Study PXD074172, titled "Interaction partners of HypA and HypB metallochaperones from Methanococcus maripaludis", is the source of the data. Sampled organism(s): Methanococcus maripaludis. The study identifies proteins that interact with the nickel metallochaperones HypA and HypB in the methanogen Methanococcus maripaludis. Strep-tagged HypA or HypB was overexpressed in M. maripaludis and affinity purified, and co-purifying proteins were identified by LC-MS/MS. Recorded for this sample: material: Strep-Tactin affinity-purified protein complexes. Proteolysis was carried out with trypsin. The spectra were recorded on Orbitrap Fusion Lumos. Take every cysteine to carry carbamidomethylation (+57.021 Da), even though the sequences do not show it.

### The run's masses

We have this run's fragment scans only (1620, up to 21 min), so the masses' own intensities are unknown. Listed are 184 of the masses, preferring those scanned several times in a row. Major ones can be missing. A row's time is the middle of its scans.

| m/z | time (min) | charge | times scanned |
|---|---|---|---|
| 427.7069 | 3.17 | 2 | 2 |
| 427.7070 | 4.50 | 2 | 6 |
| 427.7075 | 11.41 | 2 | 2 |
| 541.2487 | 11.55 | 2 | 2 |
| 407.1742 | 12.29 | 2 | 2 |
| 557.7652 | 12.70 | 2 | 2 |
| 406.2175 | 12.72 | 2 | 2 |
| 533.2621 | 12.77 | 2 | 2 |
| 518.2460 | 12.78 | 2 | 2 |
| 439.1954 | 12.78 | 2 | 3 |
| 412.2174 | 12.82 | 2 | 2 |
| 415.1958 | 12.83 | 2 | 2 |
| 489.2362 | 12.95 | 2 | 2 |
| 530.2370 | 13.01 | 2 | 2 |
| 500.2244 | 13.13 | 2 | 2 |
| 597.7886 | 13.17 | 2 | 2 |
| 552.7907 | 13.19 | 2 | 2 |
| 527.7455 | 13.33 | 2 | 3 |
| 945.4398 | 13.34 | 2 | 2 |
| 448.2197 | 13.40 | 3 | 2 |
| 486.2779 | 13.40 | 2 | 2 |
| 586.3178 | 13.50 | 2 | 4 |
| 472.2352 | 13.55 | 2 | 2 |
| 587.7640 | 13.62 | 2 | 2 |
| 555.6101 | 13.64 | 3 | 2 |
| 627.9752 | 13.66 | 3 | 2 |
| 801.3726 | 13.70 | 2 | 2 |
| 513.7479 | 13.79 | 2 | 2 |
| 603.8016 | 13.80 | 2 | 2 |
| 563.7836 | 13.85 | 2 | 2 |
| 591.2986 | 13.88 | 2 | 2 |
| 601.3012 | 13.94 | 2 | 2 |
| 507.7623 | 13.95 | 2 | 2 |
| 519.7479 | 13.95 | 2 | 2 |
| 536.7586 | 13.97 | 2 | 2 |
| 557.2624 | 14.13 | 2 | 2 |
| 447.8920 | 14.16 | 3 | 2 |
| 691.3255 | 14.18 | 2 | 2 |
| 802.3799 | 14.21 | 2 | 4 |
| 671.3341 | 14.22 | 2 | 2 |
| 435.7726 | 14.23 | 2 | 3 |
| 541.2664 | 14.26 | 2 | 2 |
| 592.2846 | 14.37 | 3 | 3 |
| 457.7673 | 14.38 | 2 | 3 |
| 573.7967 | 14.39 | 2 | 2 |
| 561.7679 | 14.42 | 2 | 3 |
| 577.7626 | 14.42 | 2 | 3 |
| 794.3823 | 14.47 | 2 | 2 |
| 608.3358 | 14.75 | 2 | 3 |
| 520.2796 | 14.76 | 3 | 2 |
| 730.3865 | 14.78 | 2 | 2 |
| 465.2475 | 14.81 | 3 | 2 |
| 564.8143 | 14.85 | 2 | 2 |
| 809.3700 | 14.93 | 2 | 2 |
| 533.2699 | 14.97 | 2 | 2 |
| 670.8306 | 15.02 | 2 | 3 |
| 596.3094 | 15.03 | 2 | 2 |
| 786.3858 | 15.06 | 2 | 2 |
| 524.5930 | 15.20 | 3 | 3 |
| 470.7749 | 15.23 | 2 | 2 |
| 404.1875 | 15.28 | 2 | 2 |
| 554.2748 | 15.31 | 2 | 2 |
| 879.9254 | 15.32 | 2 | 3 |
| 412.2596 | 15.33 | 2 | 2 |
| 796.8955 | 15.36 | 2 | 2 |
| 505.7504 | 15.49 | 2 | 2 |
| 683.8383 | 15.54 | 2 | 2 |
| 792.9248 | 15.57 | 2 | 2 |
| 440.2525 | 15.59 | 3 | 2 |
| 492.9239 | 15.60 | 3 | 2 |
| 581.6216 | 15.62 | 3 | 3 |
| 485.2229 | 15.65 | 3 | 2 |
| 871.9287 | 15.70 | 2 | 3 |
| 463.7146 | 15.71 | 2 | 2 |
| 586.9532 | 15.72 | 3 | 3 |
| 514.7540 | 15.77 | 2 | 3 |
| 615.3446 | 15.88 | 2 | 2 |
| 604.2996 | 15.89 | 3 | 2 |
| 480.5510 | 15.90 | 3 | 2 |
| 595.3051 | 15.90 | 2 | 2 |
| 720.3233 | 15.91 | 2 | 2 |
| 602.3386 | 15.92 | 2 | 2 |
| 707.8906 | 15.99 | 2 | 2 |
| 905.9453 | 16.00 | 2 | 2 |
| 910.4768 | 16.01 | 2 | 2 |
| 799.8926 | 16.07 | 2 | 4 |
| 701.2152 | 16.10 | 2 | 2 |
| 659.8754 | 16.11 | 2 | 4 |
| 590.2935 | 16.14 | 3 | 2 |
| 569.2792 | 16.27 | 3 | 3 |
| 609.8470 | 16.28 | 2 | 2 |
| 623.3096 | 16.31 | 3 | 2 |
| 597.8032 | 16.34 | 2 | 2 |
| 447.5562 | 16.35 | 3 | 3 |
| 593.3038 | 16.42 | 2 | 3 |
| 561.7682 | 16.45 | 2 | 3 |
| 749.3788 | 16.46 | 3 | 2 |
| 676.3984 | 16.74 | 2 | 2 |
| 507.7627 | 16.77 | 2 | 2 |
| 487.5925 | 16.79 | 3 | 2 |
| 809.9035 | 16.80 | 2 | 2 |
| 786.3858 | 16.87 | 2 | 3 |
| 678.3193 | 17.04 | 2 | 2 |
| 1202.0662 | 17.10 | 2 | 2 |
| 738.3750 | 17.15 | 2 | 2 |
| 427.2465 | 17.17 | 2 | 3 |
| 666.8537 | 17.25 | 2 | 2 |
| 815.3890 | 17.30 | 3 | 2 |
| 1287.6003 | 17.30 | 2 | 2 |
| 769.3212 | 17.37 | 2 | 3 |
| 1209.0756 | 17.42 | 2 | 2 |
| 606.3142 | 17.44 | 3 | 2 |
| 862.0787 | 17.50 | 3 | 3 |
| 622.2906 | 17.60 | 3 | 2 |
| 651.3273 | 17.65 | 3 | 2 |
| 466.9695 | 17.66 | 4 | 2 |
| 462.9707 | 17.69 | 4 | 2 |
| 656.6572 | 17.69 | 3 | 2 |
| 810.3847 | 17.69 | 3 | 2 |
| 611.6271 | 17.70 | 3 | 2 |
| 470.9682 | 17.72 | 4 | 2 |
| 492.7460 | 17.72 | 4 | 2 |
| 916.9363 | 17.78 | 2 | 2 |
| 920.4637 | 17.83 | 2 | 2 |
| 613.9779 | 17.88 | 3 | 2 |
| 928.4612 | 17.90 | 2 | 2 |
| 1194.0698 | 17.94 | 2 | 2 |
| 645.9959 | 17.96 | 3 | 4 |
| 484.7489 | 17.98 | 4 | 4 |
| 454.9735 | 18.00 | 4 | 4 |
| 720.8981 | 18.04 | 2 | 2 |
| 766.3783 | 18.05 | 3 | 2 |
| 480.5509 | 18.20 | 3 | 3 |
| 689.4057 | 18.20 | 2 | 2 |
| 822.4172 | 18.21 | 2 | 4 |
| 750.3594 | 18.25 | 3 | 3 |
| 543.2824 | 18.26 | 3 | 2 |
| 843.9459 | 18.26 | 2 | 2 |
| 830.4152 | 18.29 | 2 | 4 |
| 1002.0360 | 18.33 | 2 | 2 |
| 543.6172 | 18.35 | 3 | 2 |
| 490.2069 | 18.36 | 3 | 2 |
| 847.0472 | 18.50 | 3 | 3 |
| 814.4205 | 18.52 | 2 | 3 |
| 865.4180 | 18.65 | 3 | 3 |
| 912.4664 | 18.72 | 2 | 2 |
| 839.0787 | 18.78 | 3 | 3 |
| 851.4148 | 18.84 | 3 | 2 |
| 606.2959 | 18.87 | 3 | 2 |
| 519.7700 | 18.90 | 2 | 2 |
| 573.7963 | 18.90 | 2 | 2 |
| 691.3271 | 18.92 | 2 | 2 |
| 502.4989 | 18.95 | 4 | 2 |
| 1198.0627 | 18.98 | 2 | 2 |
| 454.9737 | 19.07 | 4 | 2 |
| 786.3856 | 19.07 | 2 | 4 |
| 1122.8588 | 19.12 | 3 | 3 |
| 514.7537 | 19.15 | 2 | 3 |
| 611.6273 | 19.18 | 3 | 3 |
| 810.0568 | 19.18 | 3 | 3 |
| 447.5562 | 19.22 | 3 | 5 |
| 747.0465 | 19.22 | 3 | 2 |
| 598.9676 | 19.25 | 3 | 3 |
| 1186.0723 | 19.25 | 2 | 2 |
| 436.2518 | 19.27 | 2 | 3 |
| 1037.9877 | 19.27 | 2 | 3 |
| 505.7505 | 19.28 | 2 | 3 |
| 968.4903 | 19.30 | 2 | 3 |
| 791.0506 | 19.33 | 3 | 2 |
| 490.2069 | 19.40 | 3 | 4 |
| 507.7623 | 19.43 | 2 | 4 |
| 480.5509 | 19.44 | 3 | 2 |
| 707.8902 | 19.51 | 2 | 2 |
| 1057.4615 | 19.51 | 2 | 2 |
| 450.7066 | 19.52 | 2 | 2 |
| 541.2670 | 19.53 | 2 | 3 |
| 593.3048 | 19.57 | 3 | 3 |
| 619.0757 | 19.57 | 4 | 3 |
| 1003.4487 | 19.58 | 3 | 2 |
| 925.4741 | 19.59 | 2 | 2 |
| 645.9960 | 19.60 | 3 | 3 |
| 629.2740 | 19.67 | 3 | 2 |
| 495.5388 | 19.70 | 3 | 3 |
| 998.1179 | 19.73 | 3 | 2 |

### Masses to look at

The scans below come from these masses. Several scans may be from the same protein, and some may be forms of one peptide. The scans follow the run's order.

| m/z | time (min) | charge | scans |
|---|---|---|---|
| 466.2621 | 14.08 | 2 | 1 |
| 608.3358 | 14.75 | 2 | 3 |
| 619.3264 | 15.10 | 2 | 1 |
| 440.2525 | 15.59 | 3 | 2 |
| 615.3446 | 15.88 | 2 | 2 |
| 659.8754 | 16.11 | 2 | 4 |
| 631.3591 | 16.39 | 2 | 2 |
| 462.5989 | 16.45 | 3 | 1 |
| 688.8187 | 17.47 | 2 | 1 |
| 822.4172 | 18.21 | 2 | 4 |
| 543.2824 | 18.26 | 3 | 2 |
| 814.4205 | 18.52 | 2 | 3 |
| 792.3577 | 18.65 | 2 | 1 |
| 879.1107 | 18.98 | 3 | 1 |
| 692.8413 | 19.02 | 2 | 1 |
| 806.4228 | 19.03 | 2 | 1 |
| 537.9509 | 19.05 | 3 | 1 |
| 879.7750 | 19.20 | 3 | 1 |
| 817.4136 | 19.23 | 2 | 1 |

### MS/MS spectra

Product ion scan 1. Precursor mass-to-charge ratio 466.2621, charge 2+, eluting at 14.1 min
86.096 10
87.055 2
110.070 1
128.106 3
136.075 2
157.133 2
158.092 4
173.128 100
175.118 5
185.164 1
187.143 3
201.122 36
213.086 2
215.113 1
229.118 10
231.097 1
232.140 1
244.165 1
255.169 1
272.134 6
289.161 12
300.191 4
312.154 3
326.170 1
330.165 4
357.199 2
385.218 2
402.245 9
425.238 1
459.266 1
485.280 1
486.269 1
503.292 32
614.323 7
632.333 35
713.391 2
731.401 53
Shortlist:
- SIVETIGGR: 0.99
From: F420-non-reducing hydrogenase subunit alpha (vhuA, Q6LWL5)
Ions assigned: a2 at 173.13; y7 at 731.40; b2 at 201.12; y6 at 632.33; y5 at 503.29; y3 at 289.16; imm(L/I) at 86.10; internal VE at 229.12; y4 at 402.25; y6-H2O at 614.32; y3-NH3 at 272.13; y1 at 175.12; internal VET at 330.17; b3 at 300.19; y1-NH3 at 158.09; internal VET-H2O at 312.15; y7-H2O at 713.39; y7-H2O++ at 357.20; y4-NH3 at 385.22; internal ET-H2O at 213.09; y2-NH3 at 215.11; y2 at 232.14; y5-NH3 at 486.27; internal ET at 231.10; y5-H2O at 485.28

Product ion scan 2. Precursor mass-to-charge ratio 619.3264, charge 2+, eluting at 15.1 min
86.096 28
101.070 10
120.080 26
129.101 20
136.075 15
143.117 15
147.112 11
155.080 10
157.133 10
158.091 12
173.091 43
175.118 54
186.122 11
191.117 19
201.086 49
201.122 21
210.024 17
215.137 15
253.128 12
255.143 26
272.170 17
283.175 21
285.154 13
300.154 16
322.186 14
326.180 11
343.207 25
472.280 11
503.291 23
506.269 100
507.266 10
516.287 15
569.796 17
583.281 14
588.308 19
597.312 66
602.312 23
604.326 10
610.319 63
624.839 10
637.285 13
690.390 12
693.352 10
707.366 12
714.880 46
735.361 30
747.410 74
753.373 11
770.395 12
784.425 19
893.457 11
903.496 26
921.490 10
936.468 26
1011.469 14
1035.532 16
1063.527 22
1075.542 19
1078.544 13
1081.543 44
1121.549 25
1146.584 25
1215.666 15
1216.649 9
Shortlist:
- VGQSIVETIGGR with a sodium ion in place of a proton (+21.982 Da) (unlocalised): 0.90
From: F420-non-reducing hydrogenase subunit alpha (vhuA, Q6LWL5)
Ions assigned: p-H2O++ at 610.32; y1 at 175.12; y10 at 1081.54; b7 at 735.36; imm(L/I) at 86.10; y9-NH3 at 936.47; y11-NH3 at 1121.55; y5 at 503.29; b11 at 1063.53; a2 at 129.10; y11++ at 569.80; a11 at 1035.53; y6-NH3 at 637.29; b3 at 285.15; a7 at 707.37; y1-NH3 at 158.09; y7 at 753.37; imm(Q) at 101.07

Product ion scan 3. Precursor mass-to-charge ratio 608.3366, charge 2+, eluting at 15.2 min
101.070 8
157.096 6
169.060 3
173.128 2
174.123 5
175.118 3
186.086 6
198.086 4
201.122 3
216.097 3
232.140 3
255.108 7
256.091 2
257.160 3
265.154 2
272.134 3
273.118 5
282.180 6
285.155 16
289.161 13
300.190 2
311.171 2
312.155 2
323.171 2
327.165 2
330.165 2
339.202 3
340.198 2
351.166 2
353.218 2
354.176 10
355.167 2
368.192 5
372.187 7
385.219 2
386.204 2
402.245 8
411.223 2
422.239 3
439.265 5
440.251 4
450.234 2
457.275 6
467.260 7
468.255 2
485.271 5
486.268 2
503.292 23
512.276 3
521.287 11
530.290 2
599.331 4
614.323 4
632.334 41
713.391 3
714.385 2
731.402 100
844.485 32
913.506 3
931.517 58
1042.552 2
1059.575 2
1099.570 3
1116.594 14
Relative to scan 2, the neutral mass is about 21.98 Da lighter. Recurring here: that scan's b3, y1 and y5. Moved by the same mass: that scan's y7 to 731.40, y10 to 1059.58.
Shortlist:
- VGQSIVETIGGR: 0.99
From: F420-non-reducing hydrogenase subunit alpha (vhuA, Q6LWL5)
Ions assigned: y7 at 731.40; y9 at 931.52; y6 at 632.33; y8 at 844.49; y5 at 503.29; b3 at 285.16; y11 at 1116.59; y3 at 289.16; y10-H2O++ at 521.29; b4-H2O at 354.18; imm(Q) at 101.07; y4 at 402.25; b4 at 372.19; internal GQS-H2O at 255.11; b5-H2O at 467.26; internal SIV-H2O at 282.18; a5 at 457.28; b2 at 157.10; internal GQ at 186.09; internal GQS at 273.12; b5 at 485.27; y6-H2O at 614.32; internal QS-H2O at 198.09; p-H2O++ at 599.33; y9-H2O at 913.51; internal QS at 216.10; y1 at 175.12; a3 at 257.16; y2 at 232.14; y3-NH3 at 272.13; internal SI at 201.12; y11-NH3 at 1099.57; y10 at 1059.58; internal SIV at 300.19; internal SI-CO at 173.13; internal VET at 330.17; y5-NH3 at 486.27; internal VET-H2O at 312.16; y10++ at 530.29; y10-NH3 at 1042.55; y4-NH3 at 385.22; internal GQSI at 386.20

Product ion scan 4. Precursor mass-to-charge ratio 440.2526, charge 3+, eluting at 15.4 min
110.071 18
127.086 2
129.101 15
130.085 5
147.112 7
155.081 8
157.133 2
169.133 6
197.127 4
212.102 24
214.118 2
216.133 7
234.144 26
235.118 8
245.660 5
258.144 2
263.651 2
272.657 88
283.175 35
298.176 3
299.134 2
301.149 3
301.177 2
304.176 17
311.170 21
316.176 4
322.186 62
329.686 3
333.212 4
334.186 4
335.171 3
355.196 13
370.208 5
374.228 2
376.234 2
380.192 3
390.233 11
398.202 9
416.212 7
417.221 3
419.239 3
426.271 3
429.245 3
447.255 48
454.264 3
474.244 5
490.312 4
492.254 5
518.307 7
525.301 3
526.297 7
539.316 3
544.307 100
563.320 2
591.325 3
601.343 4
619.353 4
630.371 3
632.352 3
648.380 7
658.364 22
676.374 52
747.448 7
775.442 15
Shortlist:
- AIHPVTGVPGGVSK: 0.99
From: F420-non-reducing hydrogenase subunit alpha (vhuA, Q6LWL5)
Ions assigned: y6 at 544.31; y6++ at 272.66; b3 at 322.19; b7 at 676.37; y5 at 447.26; y2 at 234.14; internal PGG at 212.10; b7-H2O at 658.36; internal GVPG at 311.17; imm(H) at 110.07; b3-H2O at 304.18; y1-H2O at 129.10; b8 at 775.44; internal PVTG at 355.20; y4 at 390.23; internal PGGVS at 398.20; internal PG at 155.08; internal HP at 235.12; y2-H2O at 216.13; a8 at 747.45; y1 at 147.11; b5 at 518.31; a7 at 648.38; y6-H2O at 526.30; internal PV-CO at 169.13; y1-NH3 at 130.09; internal HPV at 334.19; a5 at 490.31; y3 at 333.21; internal PV at 197.13; b6 at 619.35; b6-H2O at 601.34; internal GGVS at 301.15; b7-H2O++ at 329.69; b4 at 419.24; internal PVT at 298.18; internal PVTGV at 454.26; y5-H2O at 429.25; internal VTG at 258.14; b6-H2O++ at 301.18; internal GGV at 214.12; a2 at 157.13; y6-H2O++ at 263.65; internal PG-CO at 127.09

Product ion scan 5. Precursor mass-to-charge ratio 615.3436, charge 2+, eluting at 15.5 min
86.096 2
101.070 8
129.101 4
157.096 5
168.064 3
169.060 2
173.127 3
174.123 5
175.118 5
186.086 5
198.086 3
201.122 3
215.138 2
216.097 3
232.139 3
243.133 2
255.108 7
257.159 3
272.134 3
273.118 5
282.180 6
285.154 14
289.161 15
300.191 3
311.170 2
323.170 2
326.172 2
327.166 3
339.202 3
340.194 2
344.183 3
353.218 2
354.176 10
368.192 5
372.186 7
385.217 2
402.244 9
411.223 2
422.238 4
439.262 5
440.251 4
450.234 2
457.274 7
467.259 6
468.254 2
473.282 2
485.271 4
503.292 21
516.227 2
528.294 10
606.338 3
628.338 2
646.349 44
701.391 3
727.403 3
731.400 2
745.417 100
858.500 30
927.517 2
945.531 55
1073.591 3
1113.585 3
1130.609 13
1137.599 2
Against scan 3, this peptide measures about 14.01 Da heavier. Shared peaks include scan 3's b3, b4, b5, y1, y2, y3, y4 and y5. Shifted by that mass: that scan's y6 to 646.35, y7 to 745.42, y8 to 858.50, y9 to 945.53, y10 to 1073.59.
Shortlist:
- VGQSIVE[Methyl]TIGGR: 0.90
From: F420-non-reducing hydrogenase subunit alpha (vhuA, Q6LWL5)
Ions assigned: y7 at 745.42; y9 at 945.53; y6 at 646.35; y8 at 858.50; y5 at 503.29; y3 at 289.16; b3 at 285.15; y11 at 1130.61; b4-H2O at 354.18; y10-H2O++ at 528.29; y4 at 402.24; imm(Q) at 101.07; b4 at 372.19; internal GQS-H2O at 255.11; a5 at 457.27; internal SIV-H2O at 282.18; b5-H2O at 467.26; internal GQ at 186.09; b2 at 157.10; y1 at 175.12; internal GQS at 273.12; b5 at 485.27; a2 at 129.10; internal QS-H2O at 198.09; y11-NH3 at 1113.59; p-H2O++ at 606.34; y3-NH3 at 272.13; internal SI at 201.12; internal VE[Methyl]T at 344.18; internal QS at 216.10; internal SIV at 300.19; y2 at 232.14; internal SI-CO at 173.13; a3 at 257.16; y10 at 1073.59; internal VE[Methyl] at 243.13; y6-H2O at 628.34; y9-H2O at 927.52; internal VE[Methyl]T-H2O at 326.17; imm(L/I) at 86.10; internal TI at 215.14; y4-NH3 at 385.22

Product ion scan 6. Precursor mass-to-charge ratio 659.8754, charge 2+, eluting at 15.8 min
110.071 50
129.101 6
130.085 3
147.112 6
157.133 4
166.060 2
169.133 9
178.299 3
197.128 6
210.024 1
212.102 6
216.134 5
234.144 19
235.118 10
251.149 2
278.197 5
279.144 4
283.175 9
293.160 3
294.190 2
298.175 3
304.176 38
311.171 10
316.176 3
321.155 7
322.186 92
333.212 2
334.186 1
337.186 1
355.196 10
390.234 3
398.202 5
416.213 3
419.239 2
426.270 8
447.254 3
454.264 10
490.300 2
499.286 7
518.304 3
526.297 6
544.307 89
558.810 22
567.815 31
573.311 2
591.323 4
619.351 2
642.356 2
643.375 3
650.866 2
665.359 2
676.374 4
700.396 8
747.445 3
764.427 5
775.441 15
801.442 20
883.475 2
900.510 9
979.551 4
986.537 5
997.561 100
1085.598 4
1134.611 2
Same neutral mass as scan 4, at another charge and at about the same time. Shared peaks include scan 4's b7, b8, y1, y2, y3, y4, y5 and y6.
Shortlist:
- AIHPVTGVPGGVSK: 0.99
From: F420-non-reducing hydrogenase subunit alpha (vhuA, Q6LWL5)
Ions assigned: y11 at 997.56; b3 at 322.19; y6 at 544.31; imm(H) at 110.07; b3-H2O at 304.18; y12++ at 567.82; y12-H2O++ at 558.81; y9 at 801.44; y2 at 234.14; b8 at 775.44; internal PVTG at 355.20; internal GVPG at 311.17; internal HP at 235.12; internal PVTGV at 454.26; internal PV-CO at 169.13; y10 at 900.51; y8 at 700.40; y11++ at 499.29; y1 at 147.11; y6-H2O at 526.30; internal PV at 197.13; y1-H2O at 129.10; internal PGG at 212.10; internal PGGVS at 398.20; b11 at 986.54; y2-H2O at 216.13; a2 at 157.13; y11-H2O at 979.55; b7 at 676.37; b12 at 1085.60; b5 at 518.30; a8 at 747.45; y1-NH3 at 130.09; internal PVT at 298.18; y5 at 447.25; y4 at 390.23; y7 at 643.38; internal IH at 251.15; b4 at 419.24; y12 at 1134.61; y3 at 333.21; p-H2O++ at 650.87; a3 at 294.19; b6 at 619.35; internal HPV at 334.19

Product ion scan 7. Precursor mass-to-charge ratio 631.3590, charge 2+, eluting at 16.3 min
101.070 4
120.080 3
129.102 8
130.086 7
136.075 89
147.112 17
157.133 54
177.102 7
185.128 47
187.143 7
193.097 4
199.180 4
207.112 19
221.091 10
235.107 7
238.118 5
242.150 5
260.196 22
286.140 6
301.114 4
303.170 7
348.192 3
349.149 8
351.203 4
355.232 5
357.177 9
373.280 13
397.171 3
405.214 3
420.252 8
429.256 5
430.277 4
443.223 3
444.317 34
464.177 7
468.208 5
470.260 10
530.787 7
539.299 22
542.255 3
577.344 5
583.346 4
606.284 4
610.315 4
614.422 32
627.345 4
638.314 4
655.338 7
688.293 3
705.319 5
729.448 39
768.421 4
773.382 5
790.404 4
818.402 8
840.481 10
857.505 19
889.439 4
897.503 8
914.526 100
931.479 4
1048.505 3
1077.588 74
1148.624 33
Shortlist:
- IAYGQDGIALIK: 0.99
From: F420-non-reducing hydrogenase subunit alpha (vhuA, Q6LWL5)
Ions assigned: y9 at 914.53; imm(Y) at 136.08; y10 at 1077.59; a2 at 157.13; b2 at 185.13; y7 at 729.45; y4 at 444.32; y11 at 1148.62; y6 at 614.42; y2 at 260.20; y10++ at 539.30; internal AY-CO at 207.11; y8 at 857.51; y1 at 147.11; y3 at 373.28; y8-NH3 at 840.48; internal YG at 221.09; internal DGIA at 357.18; y9-NH3 at 897.50; y8-H2O++ at 420.25; internal YGQ at 349.15; b8 at 818.40; y1-H2O at 129.10; y10-NH3++ at 530.79; internal YGQD at 464.18; y1-NH3 at 130.09; internal AY at 235.11; internal DGI at 286.14; internal GIA at 242.15; internal GIAL at 355.23; b7 at 705.32; y8++ at 429.26; imm(Q) at 101.07; internal YG-CO at 193.10; b9 at 889.44; internal GQD at 301.11; a8 at 790.40; b3 at 348.19; b4 at 405.21; b7-NH3 at 688.29

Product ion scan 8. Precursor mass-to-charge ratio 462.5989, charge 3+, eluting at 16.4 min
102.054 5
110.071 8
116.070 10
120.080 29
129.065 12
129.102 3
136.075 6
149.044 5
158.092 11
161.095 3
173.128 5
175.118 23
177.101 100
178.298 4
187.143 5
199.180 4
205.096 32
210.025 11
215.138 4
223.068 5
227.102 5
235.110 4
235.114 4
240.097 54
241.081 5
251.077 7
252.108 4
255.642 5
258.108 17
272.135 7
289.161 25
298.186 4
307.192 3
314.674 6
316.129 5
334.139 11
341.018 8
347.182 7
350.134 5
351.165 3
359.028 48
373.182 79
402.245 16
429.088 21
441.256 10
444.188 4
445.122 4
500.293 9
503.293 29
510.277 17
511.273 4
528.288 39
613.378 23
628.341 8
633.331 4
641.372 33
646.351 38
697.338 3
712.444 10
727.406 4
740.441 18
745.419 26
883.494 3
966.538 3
Relative to scan 5, the neutral mass is about 156.10 Da heavier. Shared peaks include that scan's y1, y3, y4, y5, y6 and y7. Shifted by that mass: that scan's b3 to 441.26 (b4 here), b4 to 528.29 (b5 here), b5 to 641.37 (b6 here).
Shortlist:
- RVGQSIVE[Methyl]TIGGR: 0.90
From: F420-non-reducing hydrogenase subunit alpha (vhuA, Q6LWL5)
Ions assigned: b5 at 528.29; y6 at 646.35; b6 at 641.37; y5 at 503.29; b2-NH3++ at 120.08; y7 at 745.42; y3 at 289.16; a6 at 613.38; y1 at 175.12; b7 at 740.44; b5-H2O at 510.28; y4 at 402.25; y1-NH3 at 158.09; a7 at 712.44; b4 at 441.26; a5 at 500.29; y6-H2O at 628.34; y3-NH3 at 272.14; y6-H2O++ at 314.67; b5-H2O++ at 255.64; y7-H2O at 727.41; b9-H2O at 966.54; b8 at 883.49

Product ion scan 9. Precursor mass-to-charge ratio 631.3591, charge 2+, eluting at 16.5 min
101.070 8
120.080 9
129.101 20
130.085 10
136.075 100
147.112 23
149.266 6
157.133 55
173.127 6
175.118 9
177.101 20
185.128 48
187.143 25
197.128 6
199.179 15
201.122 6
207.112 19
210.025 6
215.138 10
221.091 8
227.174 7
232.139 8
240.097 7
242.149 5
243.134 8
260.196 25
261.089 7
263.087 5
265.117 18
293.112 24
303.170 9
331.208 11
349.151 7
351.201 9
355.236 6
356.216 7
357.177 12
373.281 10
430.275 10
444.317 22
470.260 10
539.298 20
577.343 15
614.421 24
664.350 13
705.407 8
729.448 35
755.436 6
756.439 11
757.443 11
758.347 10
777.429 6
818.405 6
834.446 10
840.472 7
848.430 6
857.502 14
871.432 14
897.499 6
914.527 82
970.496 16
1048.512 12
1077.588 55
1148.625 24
The same precursor as scan 7 and at about the same time. Recurring here: scan 7's y4, y6, y7, y8, y9, y10, y10++ and y11.
Shortlist:
- IAYGQDGIALIK: 0.99
From: F420-non-reducing hydrogenase subunit alpha (vhuA, Q6LWL5)
Ions assigned: imm(Y) at 136.08; y9 at 914.53; y10 at 1077.59; a2 at 157.13; b2 at 185.13; y7 at 729.45; y2 at 260.20; y6 at 614.42; y11 at 1148.63; y1 at 147.11; y4 at 444.32; y10++ at 539.30; y1-H2O at 129.10; internal LI-CO at 199.18; b9-H2O at 871.43; y8 at 857.50; internal DGIA at 357.18; y3 at 373.28; y1-NH3 at 130.09; imm(Q) at 101.07; internal YG at 221.09; y8-NH3 at 840.47; internal LI at 227.17; internal YGQ at 349.15; internal GIAL at 355.24; y9-NH3 at 897.50; b8 at 818.41; internal GIA at 242.15

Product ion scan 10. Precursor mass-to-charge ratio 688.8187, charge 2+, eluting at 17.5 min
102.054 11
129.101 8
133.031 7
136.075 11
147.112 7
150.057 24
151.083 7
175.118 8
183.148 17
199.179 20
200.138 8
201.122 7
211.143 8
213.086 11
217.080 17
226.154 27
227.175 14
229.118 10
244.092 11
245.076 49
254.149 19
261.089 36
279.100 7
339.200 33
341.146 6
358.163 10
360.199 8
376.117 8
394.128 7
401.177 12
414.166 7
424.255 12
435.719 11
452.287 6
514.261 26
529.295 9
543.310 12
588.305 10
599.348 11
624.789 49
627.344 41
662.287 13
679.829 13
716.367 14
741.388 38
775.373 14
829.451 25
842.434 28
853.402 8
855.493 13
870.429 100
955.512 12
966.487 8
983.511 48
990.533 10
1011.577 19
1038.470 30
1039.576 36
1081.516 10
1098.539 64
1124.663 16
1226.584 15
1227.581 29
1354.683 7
Shortlist:
- RDELLNEIDEM: 0.99
From: F420-non-reducing hydrogenase subunit alpha (vhuA, Q6LWL5)
Ions assigned: b7 at 870.43; b9 at 1098.54; internal DE at 245.08; b8 at 983.51; b5 at 627.34; b6 at 741.39; y2-H2O at 261.09; b10 at 1227.58; a7 at 842.43; b4 at 514.26; y1 at 150.06; internal LL-CO at 199.18; internal DE-CO at 217.08; internal LL at 227.18; b3 at 401.18; a8 at 955.51; a5 at 599.35; b7++ at 435.72; imm(E) at 102.05; internal NE at 244.09; internal ID at 229.12; b9-NH3 at 1081.52; internal DEL at 358.16; y3-H2O at 376.12; b7-NH3 at 853.40; b8-NH3 at 966.49; y3 at 394.13; y2 at 279.10; internal ID-CO at 201.12

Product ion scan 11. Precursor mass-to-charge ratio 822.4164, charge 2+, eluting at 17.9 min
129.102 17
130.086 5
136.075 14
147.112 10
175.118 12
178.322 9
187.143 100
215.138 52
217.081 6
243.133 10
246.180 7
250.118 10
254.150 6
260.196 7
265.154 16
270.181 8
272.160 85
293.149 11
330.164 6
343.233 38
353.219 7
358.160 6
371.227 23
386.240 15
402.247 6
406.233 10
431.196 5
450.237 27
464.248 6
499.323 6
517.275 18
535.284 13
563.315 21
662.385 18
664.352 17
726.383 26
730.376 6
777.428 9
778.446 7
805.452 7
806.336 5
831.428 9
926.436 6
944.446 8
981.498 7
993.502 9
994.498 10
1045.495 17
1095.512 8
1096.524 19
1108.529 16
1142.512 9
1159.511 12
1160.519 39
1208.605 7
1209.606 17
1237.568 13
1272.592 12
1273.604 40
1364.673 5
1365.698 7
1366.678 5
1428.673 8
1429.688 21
Shortlist:
- TLGVIDTW[Dioxidation]YLGM[Oxidation]VK: 0.90
From: F420-non-reducing hydrogenase subunit alpha (vhuA, Q6LWL5)
Ions assigned: a2 at 187.14; b3 at 272.16; b2 at 215.14; y10 at 1273.60; y9 at 1160.52; a4 at 343.23; y4 at 450.24; y6 at 726.38; b4 at 371.23; y5 at 563.32; y12 at 1429.69; y9-CH4SO at 1096.52; y6-CH4SO at 662.39; y10-CH4SO at 1209.61; y1-H2O at 129.10; y8 at 1045.50; y4-CH4SO at 386.24; imm(Y) at 136.08; y1 at 147.11; y9-H2O at 1142.51; y7 at 944.45; internal LGV at 270.18; y8-CH4SO at 981.50; b4-H2O at 353.22; y12-CH4SO at 1365.70; y2 at 246.18; y5-CH4SO at 499.32; internal DT at 217.08; b3-H2O at 254.15; internal IDT at 330.16; y1-NH3 at 130.09

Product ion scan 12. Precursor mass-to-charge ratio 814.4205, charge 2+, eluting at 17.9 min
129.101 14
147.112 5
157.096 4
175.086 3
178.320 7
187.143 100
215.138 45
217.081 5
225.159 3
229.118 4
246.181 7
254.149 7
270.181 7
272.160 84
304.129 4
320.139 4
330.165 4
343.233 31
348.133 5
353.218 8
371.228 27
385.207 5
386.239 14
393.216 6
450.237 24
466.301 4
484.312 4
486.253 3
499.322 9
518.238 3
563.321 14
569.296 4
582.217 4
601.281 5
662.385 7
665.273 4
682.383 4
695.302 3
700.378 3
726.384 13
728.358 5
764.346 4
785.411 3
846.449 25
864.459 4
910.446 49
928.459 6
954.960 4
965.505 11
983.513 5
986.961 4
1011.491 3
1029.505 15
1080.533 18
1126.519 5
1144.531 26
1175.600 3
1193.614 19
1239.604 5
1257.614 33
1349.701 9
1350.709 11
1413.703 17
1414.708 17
Relative to scan 11, the neutral mass is about 15.99 Da lighter. Recurring here: scan 11's b2, b3, b4, y1, y2, y4, y5 and y6. Moved by the same mass: that scan's y7 to 928.46, y8 to 1029.51, y9 to 1144.53, y10 to 1257.61, y12 to 1413.70.
Shortlist:
- TLGVIDTW[Oxidation]YLGM[Oxidation]VK: 0.90
From: F420-non-reducing hydrogenase subunit alpha (vhuA, Q6LWL5)
Ions assigned: a2 at 187.14; b3 at 272.16; b2 at 215.14; y10 at 1257.61; a4 at 343.23; b4 at 371.23; y9 at 1144.53; y4 at 450.24; y10-CH4SO at 1193.61; y9-CH4SO at 1080.53; y12 isotope at 1414.71; y12 at 1413.70; y8 at 1029.51; y5 at 563.32; y4-CH4SO at 386.24; y1-H2O at 129.10; y6 at 726.38; y12-CH4SO isotope at 1350.71; y8-CH4SO at 965.51; y12-CH4SO at 1349.70; y5-CH4SO at 499.32; b4-H2O at 353.22; b3-H2O at 254.15; y6-CH4SO at 662.39; internal LGV at 270.18; y2 at 246.18; y7 at 928.46; y3 at 393.22; y9-H2O at 1126.52; y1 at 147.11; internal GVID at 385.21; y10-H2O at 1239.60; internal DT at 217.08; internal DTW[Oxidation]Y at 582.22; b5 at 484.31; internal ID at 229.12; b5-H2O at 466.30; internal IDT at 330.17; internal TW[Oxidation] at 304.13; y7-CH4SO at 864.46; internal GV at 157.10; y8-H2O at 1011.49

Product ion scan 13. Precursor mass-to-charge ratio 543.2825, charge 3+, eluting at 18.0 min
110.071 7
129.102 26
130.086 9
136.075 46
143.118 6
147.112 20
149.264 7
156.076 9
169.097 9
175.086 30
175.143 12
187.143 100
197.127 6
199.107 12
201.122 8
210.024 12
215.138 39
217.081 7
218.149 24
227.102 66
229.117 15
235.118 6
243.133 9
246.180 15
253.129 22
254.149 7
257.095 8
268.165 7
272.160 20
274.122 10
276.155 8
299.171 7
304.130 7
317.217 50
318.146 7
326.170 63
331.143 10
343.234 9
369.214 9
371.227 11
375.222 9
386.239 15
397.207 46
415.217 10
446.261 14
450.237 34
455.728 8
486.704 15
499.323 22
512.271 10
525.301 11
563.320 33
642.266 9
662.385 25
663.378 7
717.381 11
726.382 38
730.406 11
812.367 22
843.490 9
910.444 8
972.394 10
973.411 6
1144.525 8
Same neutral mass as scan 12, in a different charge state and at about the same time. The peaks in common include that scan's b3, b4, y1, y2, y4, y5, y6 and y9.
Shortlist:
- TLGVIDTW[Oxidation]YLGM[Oxidation]VK: 0.75
From: F420-non-reducing hydrogenase subunit alpha (vhuA, Q6LWL5), if the peptide is right
Ions assigned: a2 at 187.14; imm(Y) at 136.08; b2 at 215.14; y6 at 726.38; y4 at 450.24; y5 at 563.32; y1-H2O at 129.10; y6-CH4SO at 662.39; y5-CH4SO at 499.32; b3 at 272.16; y1 at 147.11; y4-CH4SO at 386.24; y2 at 246.18; b4 at 371.23; a4 at 343.23; y1-NH3 at 130.09; y9 at 1144.53; b3-H2O at 254.15; internal LGM[Oxidation] at 318.15; internal GM[Oxidation]V at 304.13; b2-H2O at 197.13

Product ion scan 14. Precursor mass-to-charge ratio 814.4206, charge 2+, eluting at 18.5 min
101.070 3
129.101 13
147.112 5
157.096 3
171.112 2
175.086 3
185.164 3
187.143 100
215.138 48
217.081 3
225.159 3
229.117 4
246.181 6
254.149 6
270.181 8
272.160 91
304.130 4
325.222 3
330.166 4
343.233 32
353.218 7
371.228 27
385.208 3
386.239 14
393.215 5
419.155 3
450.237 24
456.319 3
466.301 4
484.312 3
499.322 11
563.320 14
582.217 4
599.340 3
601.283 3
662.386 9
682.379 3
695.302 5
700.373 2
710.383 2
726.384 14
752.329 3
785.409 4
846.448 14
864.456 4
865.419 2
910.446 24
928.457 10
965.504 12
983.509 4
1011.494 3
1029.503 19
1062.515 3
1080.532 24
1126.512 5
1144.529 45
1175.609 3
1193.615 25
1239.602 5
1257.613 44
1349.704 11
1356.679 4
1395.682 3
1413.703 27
Same precursor as scan 12. The peaks in common include scan 12's y4, y5, y6, y7, y8, y9, y10 and y12.
Shortlist:
- TLGVIDTW[Oxidation]YLGM[Oxidation]VK: 0.90
From: F420-non-reducing hydrogenase subunit alpha (vhuA, Q6LWL5)
Ions assigned: a2 at 187.14; b3 at 272.16; b2 at 215.14; y9 at 1144.53; y10 at 1257.61; a4 at 343.23; b4 at 371.23; y12 at 1413.70; y10-CH4SO at 1193.62; y4 at 450.24; y9-CH4SO at 1080.53; y8 at 1029.50; y4-CH4SO at 386.24; y5 at 563.32; y6 at 726.38; y1-H2O at 129.10; y8-CH4SO at 965.50; y12-CH4SO at 1349.70; y5-CH4SO at 499.32; y7 at 928.46; y6-CH4SO at 662.39; internal LGV at 270.18; b4-H2O at 353.22; b3-H2O at 254.15; y2 at 246.18; y9-H2O at 1126.51; y3 at 393.22; y10-H2O at 1239.60; y1 at 147.11; y7-CH4SO at 864.46; internal DTW[Oxidation]Y at 582.22; b5-H2O at 466.30; y11 at 1356.68; internal TW[Oxidation] at 304.13; internal IDT at 330.17; internal ID at 229.12; b5 at 484.31; internal DTW[Oxidation] at 419.16; internal GV at 157.10; y8-H2O at 1011.49; internal DT at 217.08; y12-H2O at 1395.68; a5 at 456.32; b7-H2O at 682.38; internal GVID at 385.21; b6 at 599.34; internal LG at 171.11

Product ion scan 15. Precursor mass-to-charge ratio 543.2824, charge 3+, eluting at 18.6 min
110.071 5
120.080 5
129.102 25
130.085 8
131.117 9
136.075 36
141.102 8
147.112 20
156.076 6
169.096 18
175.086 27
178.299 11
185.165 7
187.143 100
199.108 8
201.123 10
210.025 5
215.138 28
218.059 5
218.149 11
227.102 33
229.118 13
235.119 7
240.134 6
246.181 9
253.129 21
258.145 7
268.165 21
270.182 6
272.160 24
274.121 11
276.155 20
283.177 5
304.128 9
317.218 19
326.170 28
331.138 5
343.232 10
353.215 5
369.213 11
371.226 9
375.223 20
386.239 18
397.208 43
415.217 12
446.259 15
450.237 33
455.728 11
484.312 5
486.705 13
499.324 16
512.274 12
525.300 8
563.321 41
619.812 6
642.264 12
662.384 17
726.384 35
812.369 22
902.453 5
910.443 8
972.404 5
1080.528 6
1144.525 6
Same neutral mass as scan 12, at another charge. Recurring here: scan 12's b4, b5, y1, y2, y4, y5, y6 and y9.
Shortlist:
- TLGVIDTW[Oxidation]YLGM[Oxidation]VK: 0.70
From: F420-non-reducing hydrogenase subunit alpha (vhuA, Q6LWL5), if the peptide is right
Ions assigned: a2 at 187.14; y5 at 563.32; imm(Y) at 136.08; y6 at 726.38; y4 at 450.24; b2 at 215.14; y1-H2O at 129.10; b3 at 272.16; y1 at 147.11; y4-CH4SO at 386.24; y6-CH4SO at 662.38; y5-CH4SO at 499.32; a4 at 343.23; b4 at 371.23; y2 at 246.18; y1-NH3 at 130.09; y9-CH4SO at 1080.53; y9 at 1144.53; internal LGV at 270.18; b4-H2O at 353.22; b5 at 484.31; b8 at 902.45

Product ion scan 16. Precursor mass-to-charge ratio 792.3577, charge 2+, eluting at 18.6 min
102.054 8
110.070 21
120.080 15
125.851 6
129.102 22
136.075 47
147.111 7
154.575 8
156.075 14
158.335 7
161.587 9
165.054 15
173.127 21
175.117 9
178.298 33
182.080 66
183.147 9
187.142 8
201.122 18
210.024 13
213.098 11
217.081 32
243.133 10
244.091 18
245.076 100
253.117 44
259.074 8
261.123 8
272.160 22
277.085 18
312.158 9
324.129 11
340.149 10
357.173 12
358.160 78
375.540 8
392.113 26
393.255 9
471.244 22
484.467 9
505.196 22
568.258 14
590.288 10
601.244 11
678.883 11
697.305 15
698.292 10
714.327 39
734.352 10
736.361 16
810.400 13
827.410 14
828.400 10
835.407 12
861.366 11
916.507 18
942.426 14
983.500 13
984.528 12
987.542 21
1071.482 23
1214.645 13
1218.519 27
Shortlist:
- DELLNEIDEM[Oxidation]IAY: 0.99
From: F420-non-reducing hydrogenase subunit alpha (vhuA, Q6LWL5)
Ions assigned: b2 at 245.08; b3 at 358.16; y1 at 182.08; imm(Y) at 136.08; y2 at 253.12; b6 at 714.33; a2 at 217.08; b10 at 1218.52; internal DEM[Oxidation] at 392.11; b9 at 1071.48; internal IDEM[Oxidation] at 505.20; b4 at 471.24; internal EM[Oxidation] at 277.09; internal NE at 244.09; b6-NH3 at 697.31; b7 at 827.41; b5-NH3 at 568.26; internal LNE at 357.17; internal EL at 243.13; b3-H2O at 340.15; internal EM[Oxidation]-H2O at 259.07; imm(E) at 102.05

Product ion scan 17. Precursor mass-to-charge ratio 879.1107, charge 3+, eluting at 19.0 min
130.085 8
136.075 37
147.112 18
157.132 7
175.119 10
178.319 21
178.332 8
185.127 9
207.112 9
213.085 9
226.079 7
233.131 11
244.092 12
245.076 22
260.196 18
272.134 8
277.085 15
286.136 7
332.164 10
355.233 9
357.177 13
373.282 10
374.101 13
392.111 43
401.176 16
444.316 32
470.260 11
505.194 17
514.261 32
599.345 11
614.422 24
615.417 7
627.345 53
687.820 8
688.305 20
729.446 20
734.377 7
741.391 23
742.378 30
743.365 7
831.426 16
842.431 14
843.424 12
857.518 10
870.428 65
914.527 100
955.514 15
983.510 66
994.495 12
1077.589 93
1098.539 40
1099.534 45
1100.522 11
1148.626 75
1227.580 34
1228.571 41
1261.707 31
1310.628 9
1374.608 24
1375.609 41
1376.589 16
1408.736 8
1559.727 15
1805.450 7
Relative to scan 10, the neutral mass is about 1258.69 Da heavier. Shared peaks include that scan's b3, b4, b5, b6, b7, b8, b9 and b10. Shifted by that mass: that scan's y1 to 1408.74 (y13 here).
Shortlist:
- RDELLNEIDEM[Oxidation]IAYGQDGIALIK: 0.99
From: F420-non-reducing hydrogenase subunit alpha (vhuA, Q6LWL5)
Ions assigned: y9 at 914.53; y10 at 1077.59; y11 at 1148.63; b8 at 983.51; b7 at 870.43; b5 at 627.35; b9 isotope at 1099.53; internal DEM[Oxidation] at 392.11; b9 at 1098.54; imm(Y) at 136.08; b10 at 1227.58; b4 at 514.26; y4 at 444.32; y12 at 1261.71; y6 at 614.42; b11 at 1374.61; b6 at 741.39; internal DE at 245.08; y7 at 729.45; y1 at 147.11; y2 at 260.20; internal IDEM[Oxidation] at 505.19; b3 at 401.18; internal EM[Oxidation] at 277.09; a8 at 955.51; a7 at 842.43; internal LNE at 357.18; internal DEM[Oxidation]-H2O at 374.10; internal NE at 244.09; a5 at 599.35; internal ELLN at 470.26; y3 at 373.28; internal M[Oxidation]IA at 332.16; internal IA at 185.13; internal GIAL at 355.23; y13 at 1408.74; y1-NH3 at 130.09; b2 at 272.13; b11++ at 687.82; internal NE-H2O at 226.08; internal IA-CO at 157.13

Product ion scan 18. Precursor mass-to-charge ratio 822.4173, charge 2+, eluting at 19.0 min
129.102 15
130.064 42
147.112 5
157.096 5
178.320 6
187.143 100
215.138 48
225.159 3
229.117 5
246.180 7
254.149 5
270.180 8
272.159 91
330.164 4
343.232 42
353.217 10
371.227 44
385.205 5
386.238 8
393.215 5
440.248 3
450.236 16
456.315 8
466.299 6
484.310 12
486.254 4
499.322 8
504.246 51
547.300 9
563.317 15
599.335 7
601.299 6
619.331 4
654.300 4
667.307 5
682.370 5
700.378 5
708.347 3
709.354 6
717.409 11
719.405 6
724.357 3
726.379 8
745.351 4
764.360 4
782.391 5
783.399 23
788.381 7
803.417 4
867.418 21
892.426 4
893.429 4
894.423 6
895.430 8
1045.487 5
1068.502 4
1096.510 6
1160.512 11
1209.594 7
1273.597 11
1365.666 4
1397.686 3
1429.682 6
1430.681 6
The same precursor as scan 11. The peaks in common include that scan's y2, y4, y5, y6, y8, y9, y10 and y12.
Shortlist:
- TLGVIDTW[Dioxidation]YLGM[Oxidation]VK: 0.90
From: F420-non-reducing hydrogenase subunit alpha (vhuA, Q6LWL5)
Ions assigned: a2 at 187.14; b3 at 272.16; b2 at 215.14; b4 at 371.23; a4 at 343.23; y4 at 450.24; y5 at 563.32; y1-H2O at 129.10; b5 at 484.31; y9 at 1160.51; y10 at 1273.60; b4-H2O at 353.22; y4-CH4SO at 386.24; y6 at 726.38; a5 at 456.32; y5-CH4SO at 499.32; internal LGV at 270.18; y2 at 246.18; b6 at 599.34; y6-NH3 at 709.35; y12 isotope at 1430.68; y12 at 1429.68; b5-H2O at 466.30; b7 at 700.38; b3-H2O at 254.15; y3 at 393.22; y1 at 147.11; b7-H2O at 682.37; y8 at 1045.49; internal GVID at 385.21; internal ID at 229.12; internal GV at 157.10; internal IDT at 330.16

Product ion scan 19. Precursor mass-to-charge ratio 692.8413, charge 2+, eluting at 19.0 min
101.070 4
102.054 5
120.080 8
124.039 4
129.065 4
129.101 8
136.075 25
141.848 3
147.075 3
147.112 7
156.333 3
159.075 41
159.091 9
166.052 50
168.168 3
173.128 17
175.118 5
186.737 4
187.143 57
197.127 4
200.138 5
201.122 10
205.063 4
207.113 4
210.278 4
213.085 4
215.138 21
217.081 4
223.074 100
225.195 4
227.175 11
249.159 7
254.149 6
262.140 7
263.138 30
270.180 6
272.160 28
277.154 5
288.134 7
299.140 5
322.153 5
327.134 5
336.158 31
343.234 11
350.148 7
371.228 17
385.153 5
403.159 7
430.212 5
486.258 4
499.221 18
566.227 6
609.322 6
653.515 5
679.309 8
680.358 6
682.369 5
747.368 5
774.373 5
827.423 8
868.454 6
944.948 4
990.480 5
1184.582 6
Compared with scan 12, the neutral mass is about 243.16 Da lighter. The peaks in common include that scan's b2, b3 and b4.
Shortlist:
- TLGVIDTWYLGM[Oxidation]: 0.99
From: F420-non-reducing hydrogenase subunit alpha (vhuA, Q6LWL5)
Ions assigned: y2 at 223.07; a2 at 187.14; y1 at 166.05; y2-CH4SO at 159.08; y3 at 336.16; b3 at 272.16; imm(Y) at 136.08; b2 at 215.14; y4 at 499.22; b4 at 371.23; a4 at 343.23; imm(W) at 159.09; internal WY at 350.15; internal YL-CO at 249.16; internal DTW at 403.16; internal TW at 288.13; b8-H2O at 868.45; internal DTWY at 566.23; internal LGV at 270.18; b3-H2O at 254.15; b7-H2O at 682.37; internal YL at 277.15; y1-CH4SO at 102.05; internal WY-CO at 322.15; b2-H2O at 197.13; internal DT at 217.08; y2-H2O at 205.06

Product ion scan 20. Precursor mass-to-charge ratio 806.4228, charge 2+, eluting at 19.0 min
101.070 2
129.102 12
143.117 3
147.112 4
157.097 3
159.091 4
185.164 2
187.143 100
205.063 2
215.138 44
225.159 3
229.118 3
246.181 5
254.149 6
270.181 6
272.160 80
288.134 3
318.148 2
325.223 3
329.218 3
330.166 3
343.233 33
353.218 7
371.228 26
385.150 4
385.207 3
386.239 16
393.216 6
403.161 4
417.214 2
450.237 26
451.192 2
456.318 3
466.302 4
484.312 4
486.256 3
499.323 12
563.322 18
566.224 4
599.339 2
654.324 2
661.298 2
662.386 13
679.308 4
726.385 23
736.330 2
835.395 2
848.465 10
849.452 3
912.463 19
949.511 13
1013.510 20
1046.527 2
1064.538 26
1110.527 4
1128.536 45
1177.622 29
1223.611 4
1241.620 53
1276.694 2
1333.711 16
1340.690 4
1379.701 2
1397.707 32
Against scan 12, this peptide measures about 16.00 Da lighter. The peaks in common include scan 12's b4, b5, y1, y2, y3, y4, y5 and y6. Moved by the same mass: scan 12's y7 to 912.46, y8 to 1013.51, y9 to 1128.54, y10 to 1241.62, y12 to 1397.71.
Shortlist:
- TLGVIDTWYLGM[Oxidation]VK: 0.99
From: F420-non-reducing hydrogenase subunit alpha (vhuA, Q6LWL5)
Ions assigned: a2 at 187.14; b3 at 272.16; y10 at 1241.62; y9 at 1128.54; b2 at 215.14; a4 at 343.23; y12 at 1397.71; y10-CH4SO at 1177.62; b4 at 371.23; y4 at 450.24; y9-CH4SO at 1064.54; y6 at 726.39; y8 at 1013.51; y7 at 912.46; y5 at 563.32; y12-CH4SO at 1333.71; y4-CH4SO at 386.24; y8-CH4SO at 949.51; y6-CH4SO at 662.39; y1-H2O at 129.10; y5-CH4SO at 499.32; y7-CH4SO at 848.47; b4-H2O at 353.22; y3 at 393.22; internal LGV at 270.18; b3-H2O at 254.15; y2 at 246.18; b5 at 484.31; y11 at 1340.69; y1 at 147.11; y9-H2O at 1110.53; imm(W) at 159.09; b5-H2O at 466.30; internal DTWY at 566.22; internal DTW at 403.16; internal DTW-H2O at 385.15; y10-H2O at 1223.61; internal ID at 229.12; internal TW at 288.13; internal GV at 157.10; internal IDT at 330.17; a5 at 456.32; y3-CH4SO at 329.22; internal GVID at 385.21; internal LGM[Oxidation] at 318.15; y11-CH4SO at 1276.69; internal LGM[Oxidation]V at 417.21; y12-H2O at 1379.70; internal GM[Oxidation] at 205.06; b6 at 599.34

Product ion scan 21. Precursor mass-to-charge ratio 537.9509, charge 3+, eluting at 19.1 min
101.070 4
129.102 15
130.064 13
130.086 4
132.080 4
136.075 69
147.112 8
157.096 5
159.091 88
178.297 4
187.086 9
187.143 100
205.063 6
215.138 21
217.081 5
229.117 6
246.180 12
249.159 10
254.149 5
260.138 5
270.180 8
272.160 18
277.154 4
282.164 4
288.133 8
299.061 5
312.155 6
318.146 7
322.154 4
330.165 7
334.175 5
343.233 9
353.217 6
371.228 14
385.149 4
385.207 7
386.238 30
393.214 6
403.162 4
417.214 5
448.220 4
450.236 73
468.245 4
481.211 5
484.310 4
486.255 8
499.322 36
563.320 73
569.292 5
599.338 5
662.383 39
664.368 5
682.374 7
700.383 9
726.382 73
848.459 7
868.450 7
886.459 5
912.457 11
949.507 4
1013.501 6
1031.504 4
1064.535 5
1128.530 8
The same neutral mass as scan 20, at another charge and at about the same time. The peaks in common include scan 20's y2, y3, y4, y5, y6, y7, y8 and y9.
Shortlist:
- TLGVIDTWYLGM[Oxidation]VK: 0.99
From: F420-non-reducing hydrogenase subunit alpha (vhuA, Q6LWL5)
Ions assigned: a2 at 187.14; imm(W) at 159.09; y4 at 450.24; y5 at 563.32; y6 at 726.38; imm(Y) at 136.08; y6-CH4SO at 662.38; y5-CH4SO at 499.32; y4-CH4SO at 386.24; b2 at 215.14; b3 at 272.16; y1-H2O at 129.10; b4 at 371.23; y2 at 246.18; y7 at 912.46; internal YL-CO at 249.16; b7 at 700.38; a4 at 343.23; internal LGV at 270.18; y1 at 147.11; internal TW at 288.13; y9 at 1128.53; b7-H2O at 682.37; internal GVID at 385.21; internal IDT at 330.17; internal LGM[Oxidation] at 318.15; b8-H2O at 868.45; y7-CH4SO at 848.46; internal ID at 229.12; internal IDT-H2O at 312.16; internal GM[Oxidation] at 205.06; b4-H2O at 353.22; y8 at 1013.50; y3 at 393.21; internal YLG at 334.18; b3-H2O at 254.15; internal DT at 217.08; internal TW-CO at 260.14; y9-CH4SO at 1064.54; internal GV at 157.10; internal LGM[Oxidation]V at 417.21; b6 at 599.34; internal YLGM[Oxidation] at 481.21; b8 at 886.46; internal YL at 277.15; internal DTW-H2O at 385.15; b5 at 484.31; y7-NH3++ at 448.22; y1-NH3 at 130.09; y8-CH4SO at 949.51; internal DTW at 403.16; y5++ at 282.16

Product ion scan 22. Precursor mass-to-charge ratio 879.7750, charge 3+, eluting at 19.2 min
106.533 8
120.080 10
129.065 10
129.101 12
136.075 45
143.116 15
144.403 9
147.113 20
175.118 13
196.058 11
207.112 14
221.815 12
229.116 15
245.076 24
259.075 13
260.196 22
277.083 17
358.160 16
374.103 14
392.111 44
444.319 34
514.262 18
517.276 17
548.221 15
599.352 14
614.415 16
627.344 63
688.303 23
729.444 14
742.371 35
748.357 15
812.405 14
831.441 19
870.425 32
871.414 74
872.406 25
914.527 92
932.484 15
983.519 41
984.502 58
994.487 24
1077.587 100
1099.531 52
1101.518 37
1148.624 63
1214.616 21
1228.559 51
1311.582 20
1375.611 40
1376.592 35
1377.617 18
Shortlist:
- RDELLN[Deamidated]EIDEM[Oxidation]IAYGQDGIALIK at M+1: 0.90
From: F420-non-reducing hydrogenase subunit alpha (vhuA, Q6LWL5)
Ions assigned: y10 at 1077.59; y9 at 914.53; b7 at 871.41; b5 at 627.34; y11 at 1148.62; b8 at 984.50; b9 at 1099.53; b10 at 1228.56; imm(Y) at 136.08; internal DEM[Oxidation] at 392.11; b11 at 1375.61; b6 at 742.37; y4 at 444.32; internal DE at 245.08; b11++ at 688.30; y2 at 260.20; y1 at 147.11; b4 at 514.26; internal EM[Oxidation] at 277.08; y6 at 614.42; internal DEL at 358.16; internal LN[Deamidated] at 229.12; internal DEM[Oxidation]-H2O at 374.10; y7 at 729.44; a5 at 599.35; internal EM[Oxidation]-H2O at 259.08; y1-H2O at 129.10

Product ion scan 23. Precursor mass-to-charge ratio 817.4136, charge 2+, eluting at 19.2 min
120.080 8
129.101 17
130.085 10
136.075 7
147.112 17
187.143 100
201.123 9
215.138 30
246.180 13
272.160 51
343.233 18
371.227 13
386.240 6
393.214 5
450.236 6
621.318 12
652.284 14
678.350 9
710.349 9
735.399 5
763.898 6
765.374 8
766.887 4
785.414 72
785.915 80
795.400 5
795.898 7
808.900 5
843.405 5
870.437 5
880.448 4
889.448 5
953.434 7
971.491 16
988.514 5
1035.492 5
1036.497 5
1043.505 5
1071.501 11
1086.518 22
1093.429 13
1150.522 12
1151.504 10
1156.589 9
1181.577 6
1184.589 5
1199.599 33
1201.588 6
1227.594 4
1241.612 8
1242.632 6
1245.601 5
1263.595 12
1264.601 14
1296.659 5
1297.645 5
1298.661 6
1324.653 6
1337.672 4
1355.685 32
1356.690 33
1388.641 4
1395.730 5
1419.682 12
Relative to scan 14, this peptide measures about 5.99 Da heavier. Shared peaks include that scan's b2, b3, b4, y1, y2, y3 and y4. Shifted by that mass: scan 14's y9 to 1150.52, y10 to 1263.60, y12 to 1419.68.
Shortlist:
- TLGVIDTWYLGM[Oxidation]VK with a sodium ion in place of a proton (+21.982 Da); the site is not settled: 0.90
From: F420-non-reducing hydrogenase subunit alpha (vhuA, Q6LWL5)
Ions assigned: a2 at 187.14; p-CH4SO++ isotope at 785.92; p-CH4SO++ at 785.41; b3 at 272.16; y10-CH4SO at 1199.60; y12-CH4SO isotope at 1356.69; y12-CH4SO at 1355.69; b2 at 215.14; y9-CH4SO at 1086.52; a4 at 343.23; y1-H2O at 129.10; y1 at 147.11; y10 isotope at 1264.60; b4 at 371.23; y2 at 246.18; y10 at 1263.60; y12 at 1419.68; b6 at 621.32; y9 at 1150.52; b9 at 1071.50; y1-NH3 at 130.09; y12-CH4SO++ at 678.35; y12++ at 710.35; a10 at 1156.59; b11 at 1241.61; imm(Y) at 136.08; y11-CH4SO at 1298.66; y4 at 450.24; b12-CH4SO at 1324.65; y4-CH4SO at 386.24; b10 at 1184.59; y3 at 393.21; y10-H2O at 1245.60; a9 at 1043.51; p-NH3++ at 808.90; b12 at 1388.64; y13++ at 766.89

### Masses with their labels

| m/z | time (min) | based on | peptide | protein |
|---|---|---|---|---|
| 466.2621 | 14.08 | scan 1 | SIVETIGGR | vhuA |
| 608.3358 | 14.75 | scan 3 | VGQSIVETIGGR | vhuA |
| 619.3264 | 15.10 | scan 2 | VGQSIVETIGGR and a sodium ion in place of a proton (+21.982 Da), position not fixed by the fragments | vhuA |
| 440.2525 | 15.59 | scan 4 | AIHPVTGVPGGVSK | vhuA |
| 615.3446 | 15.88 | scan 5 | VGQSIVE[Methyl]TIGGR | vhuA |
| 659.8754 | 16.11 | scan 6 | AIHPVTGVPGGVSK | vhuA |
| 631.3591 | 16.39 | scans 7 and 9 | IAYGQDGIALIK | vhuA |
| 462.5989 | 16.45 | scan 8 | RVGQSIVE[Methyl]TIGGR | vhuA |
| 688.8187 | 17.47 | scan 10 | RDELLNEIDEM | vhuA |
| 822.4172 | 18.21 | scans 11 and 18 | TLGVIDTW[Dioxidation]YLGM[Oxidation]VK | vhuA |
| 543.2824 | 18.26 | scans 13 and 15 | TLGVIDTW[Oxidation]YLGM[Oxidation]VK (uncertain) | vhuA, if the peptide is right |
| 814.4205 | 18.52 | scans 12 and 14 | TLGVIDTW[Oxidation]YLGM[Oxidation]VK | vhuA |
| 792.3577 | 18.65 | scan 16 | DELLNEIDEM[Oxidation]IAY | vhuA |
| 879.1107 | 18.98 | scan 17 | RDELLNEIDEM[Oxidation]IAYGQDGIALIK | vhuA |
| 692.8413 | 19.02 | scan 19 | TLGVIDTWYLGM[Oxidation] | vhuA |
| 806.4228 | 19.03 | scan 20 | TLGVIDTWYLGM[Oxidation]VK | vhuA |
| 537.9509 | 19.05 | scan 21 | TLGVIDTWYLGM[Oxidation]VK | vhuA |
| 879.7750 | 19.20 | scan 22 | RDELLN[Deamidated]EIDEM[Oxidation]IAYGQDGIALIK at M+1 | vhuA |
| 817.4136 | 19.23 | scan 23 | TLGVIDTWYLGM[Oxidation]VK + a sodium ion in place of a proton (+21.982 Da) (site open) | vhuA |

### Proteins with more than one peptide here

- Scans 1, 2, 3, 4, 5, 6, 7, 8, 9, 10, 11, 12, 14, 16, 17, 18, 19, 20, 21, 22 and 23: 10 peptides of F420-non-reducing hydrogenase subunit alpha (vhuA, Q6LWL5). These scans cover residues 148-174, 181-203 and 215-228 of its 418 residues. Scans 13 and 15 may belong here too.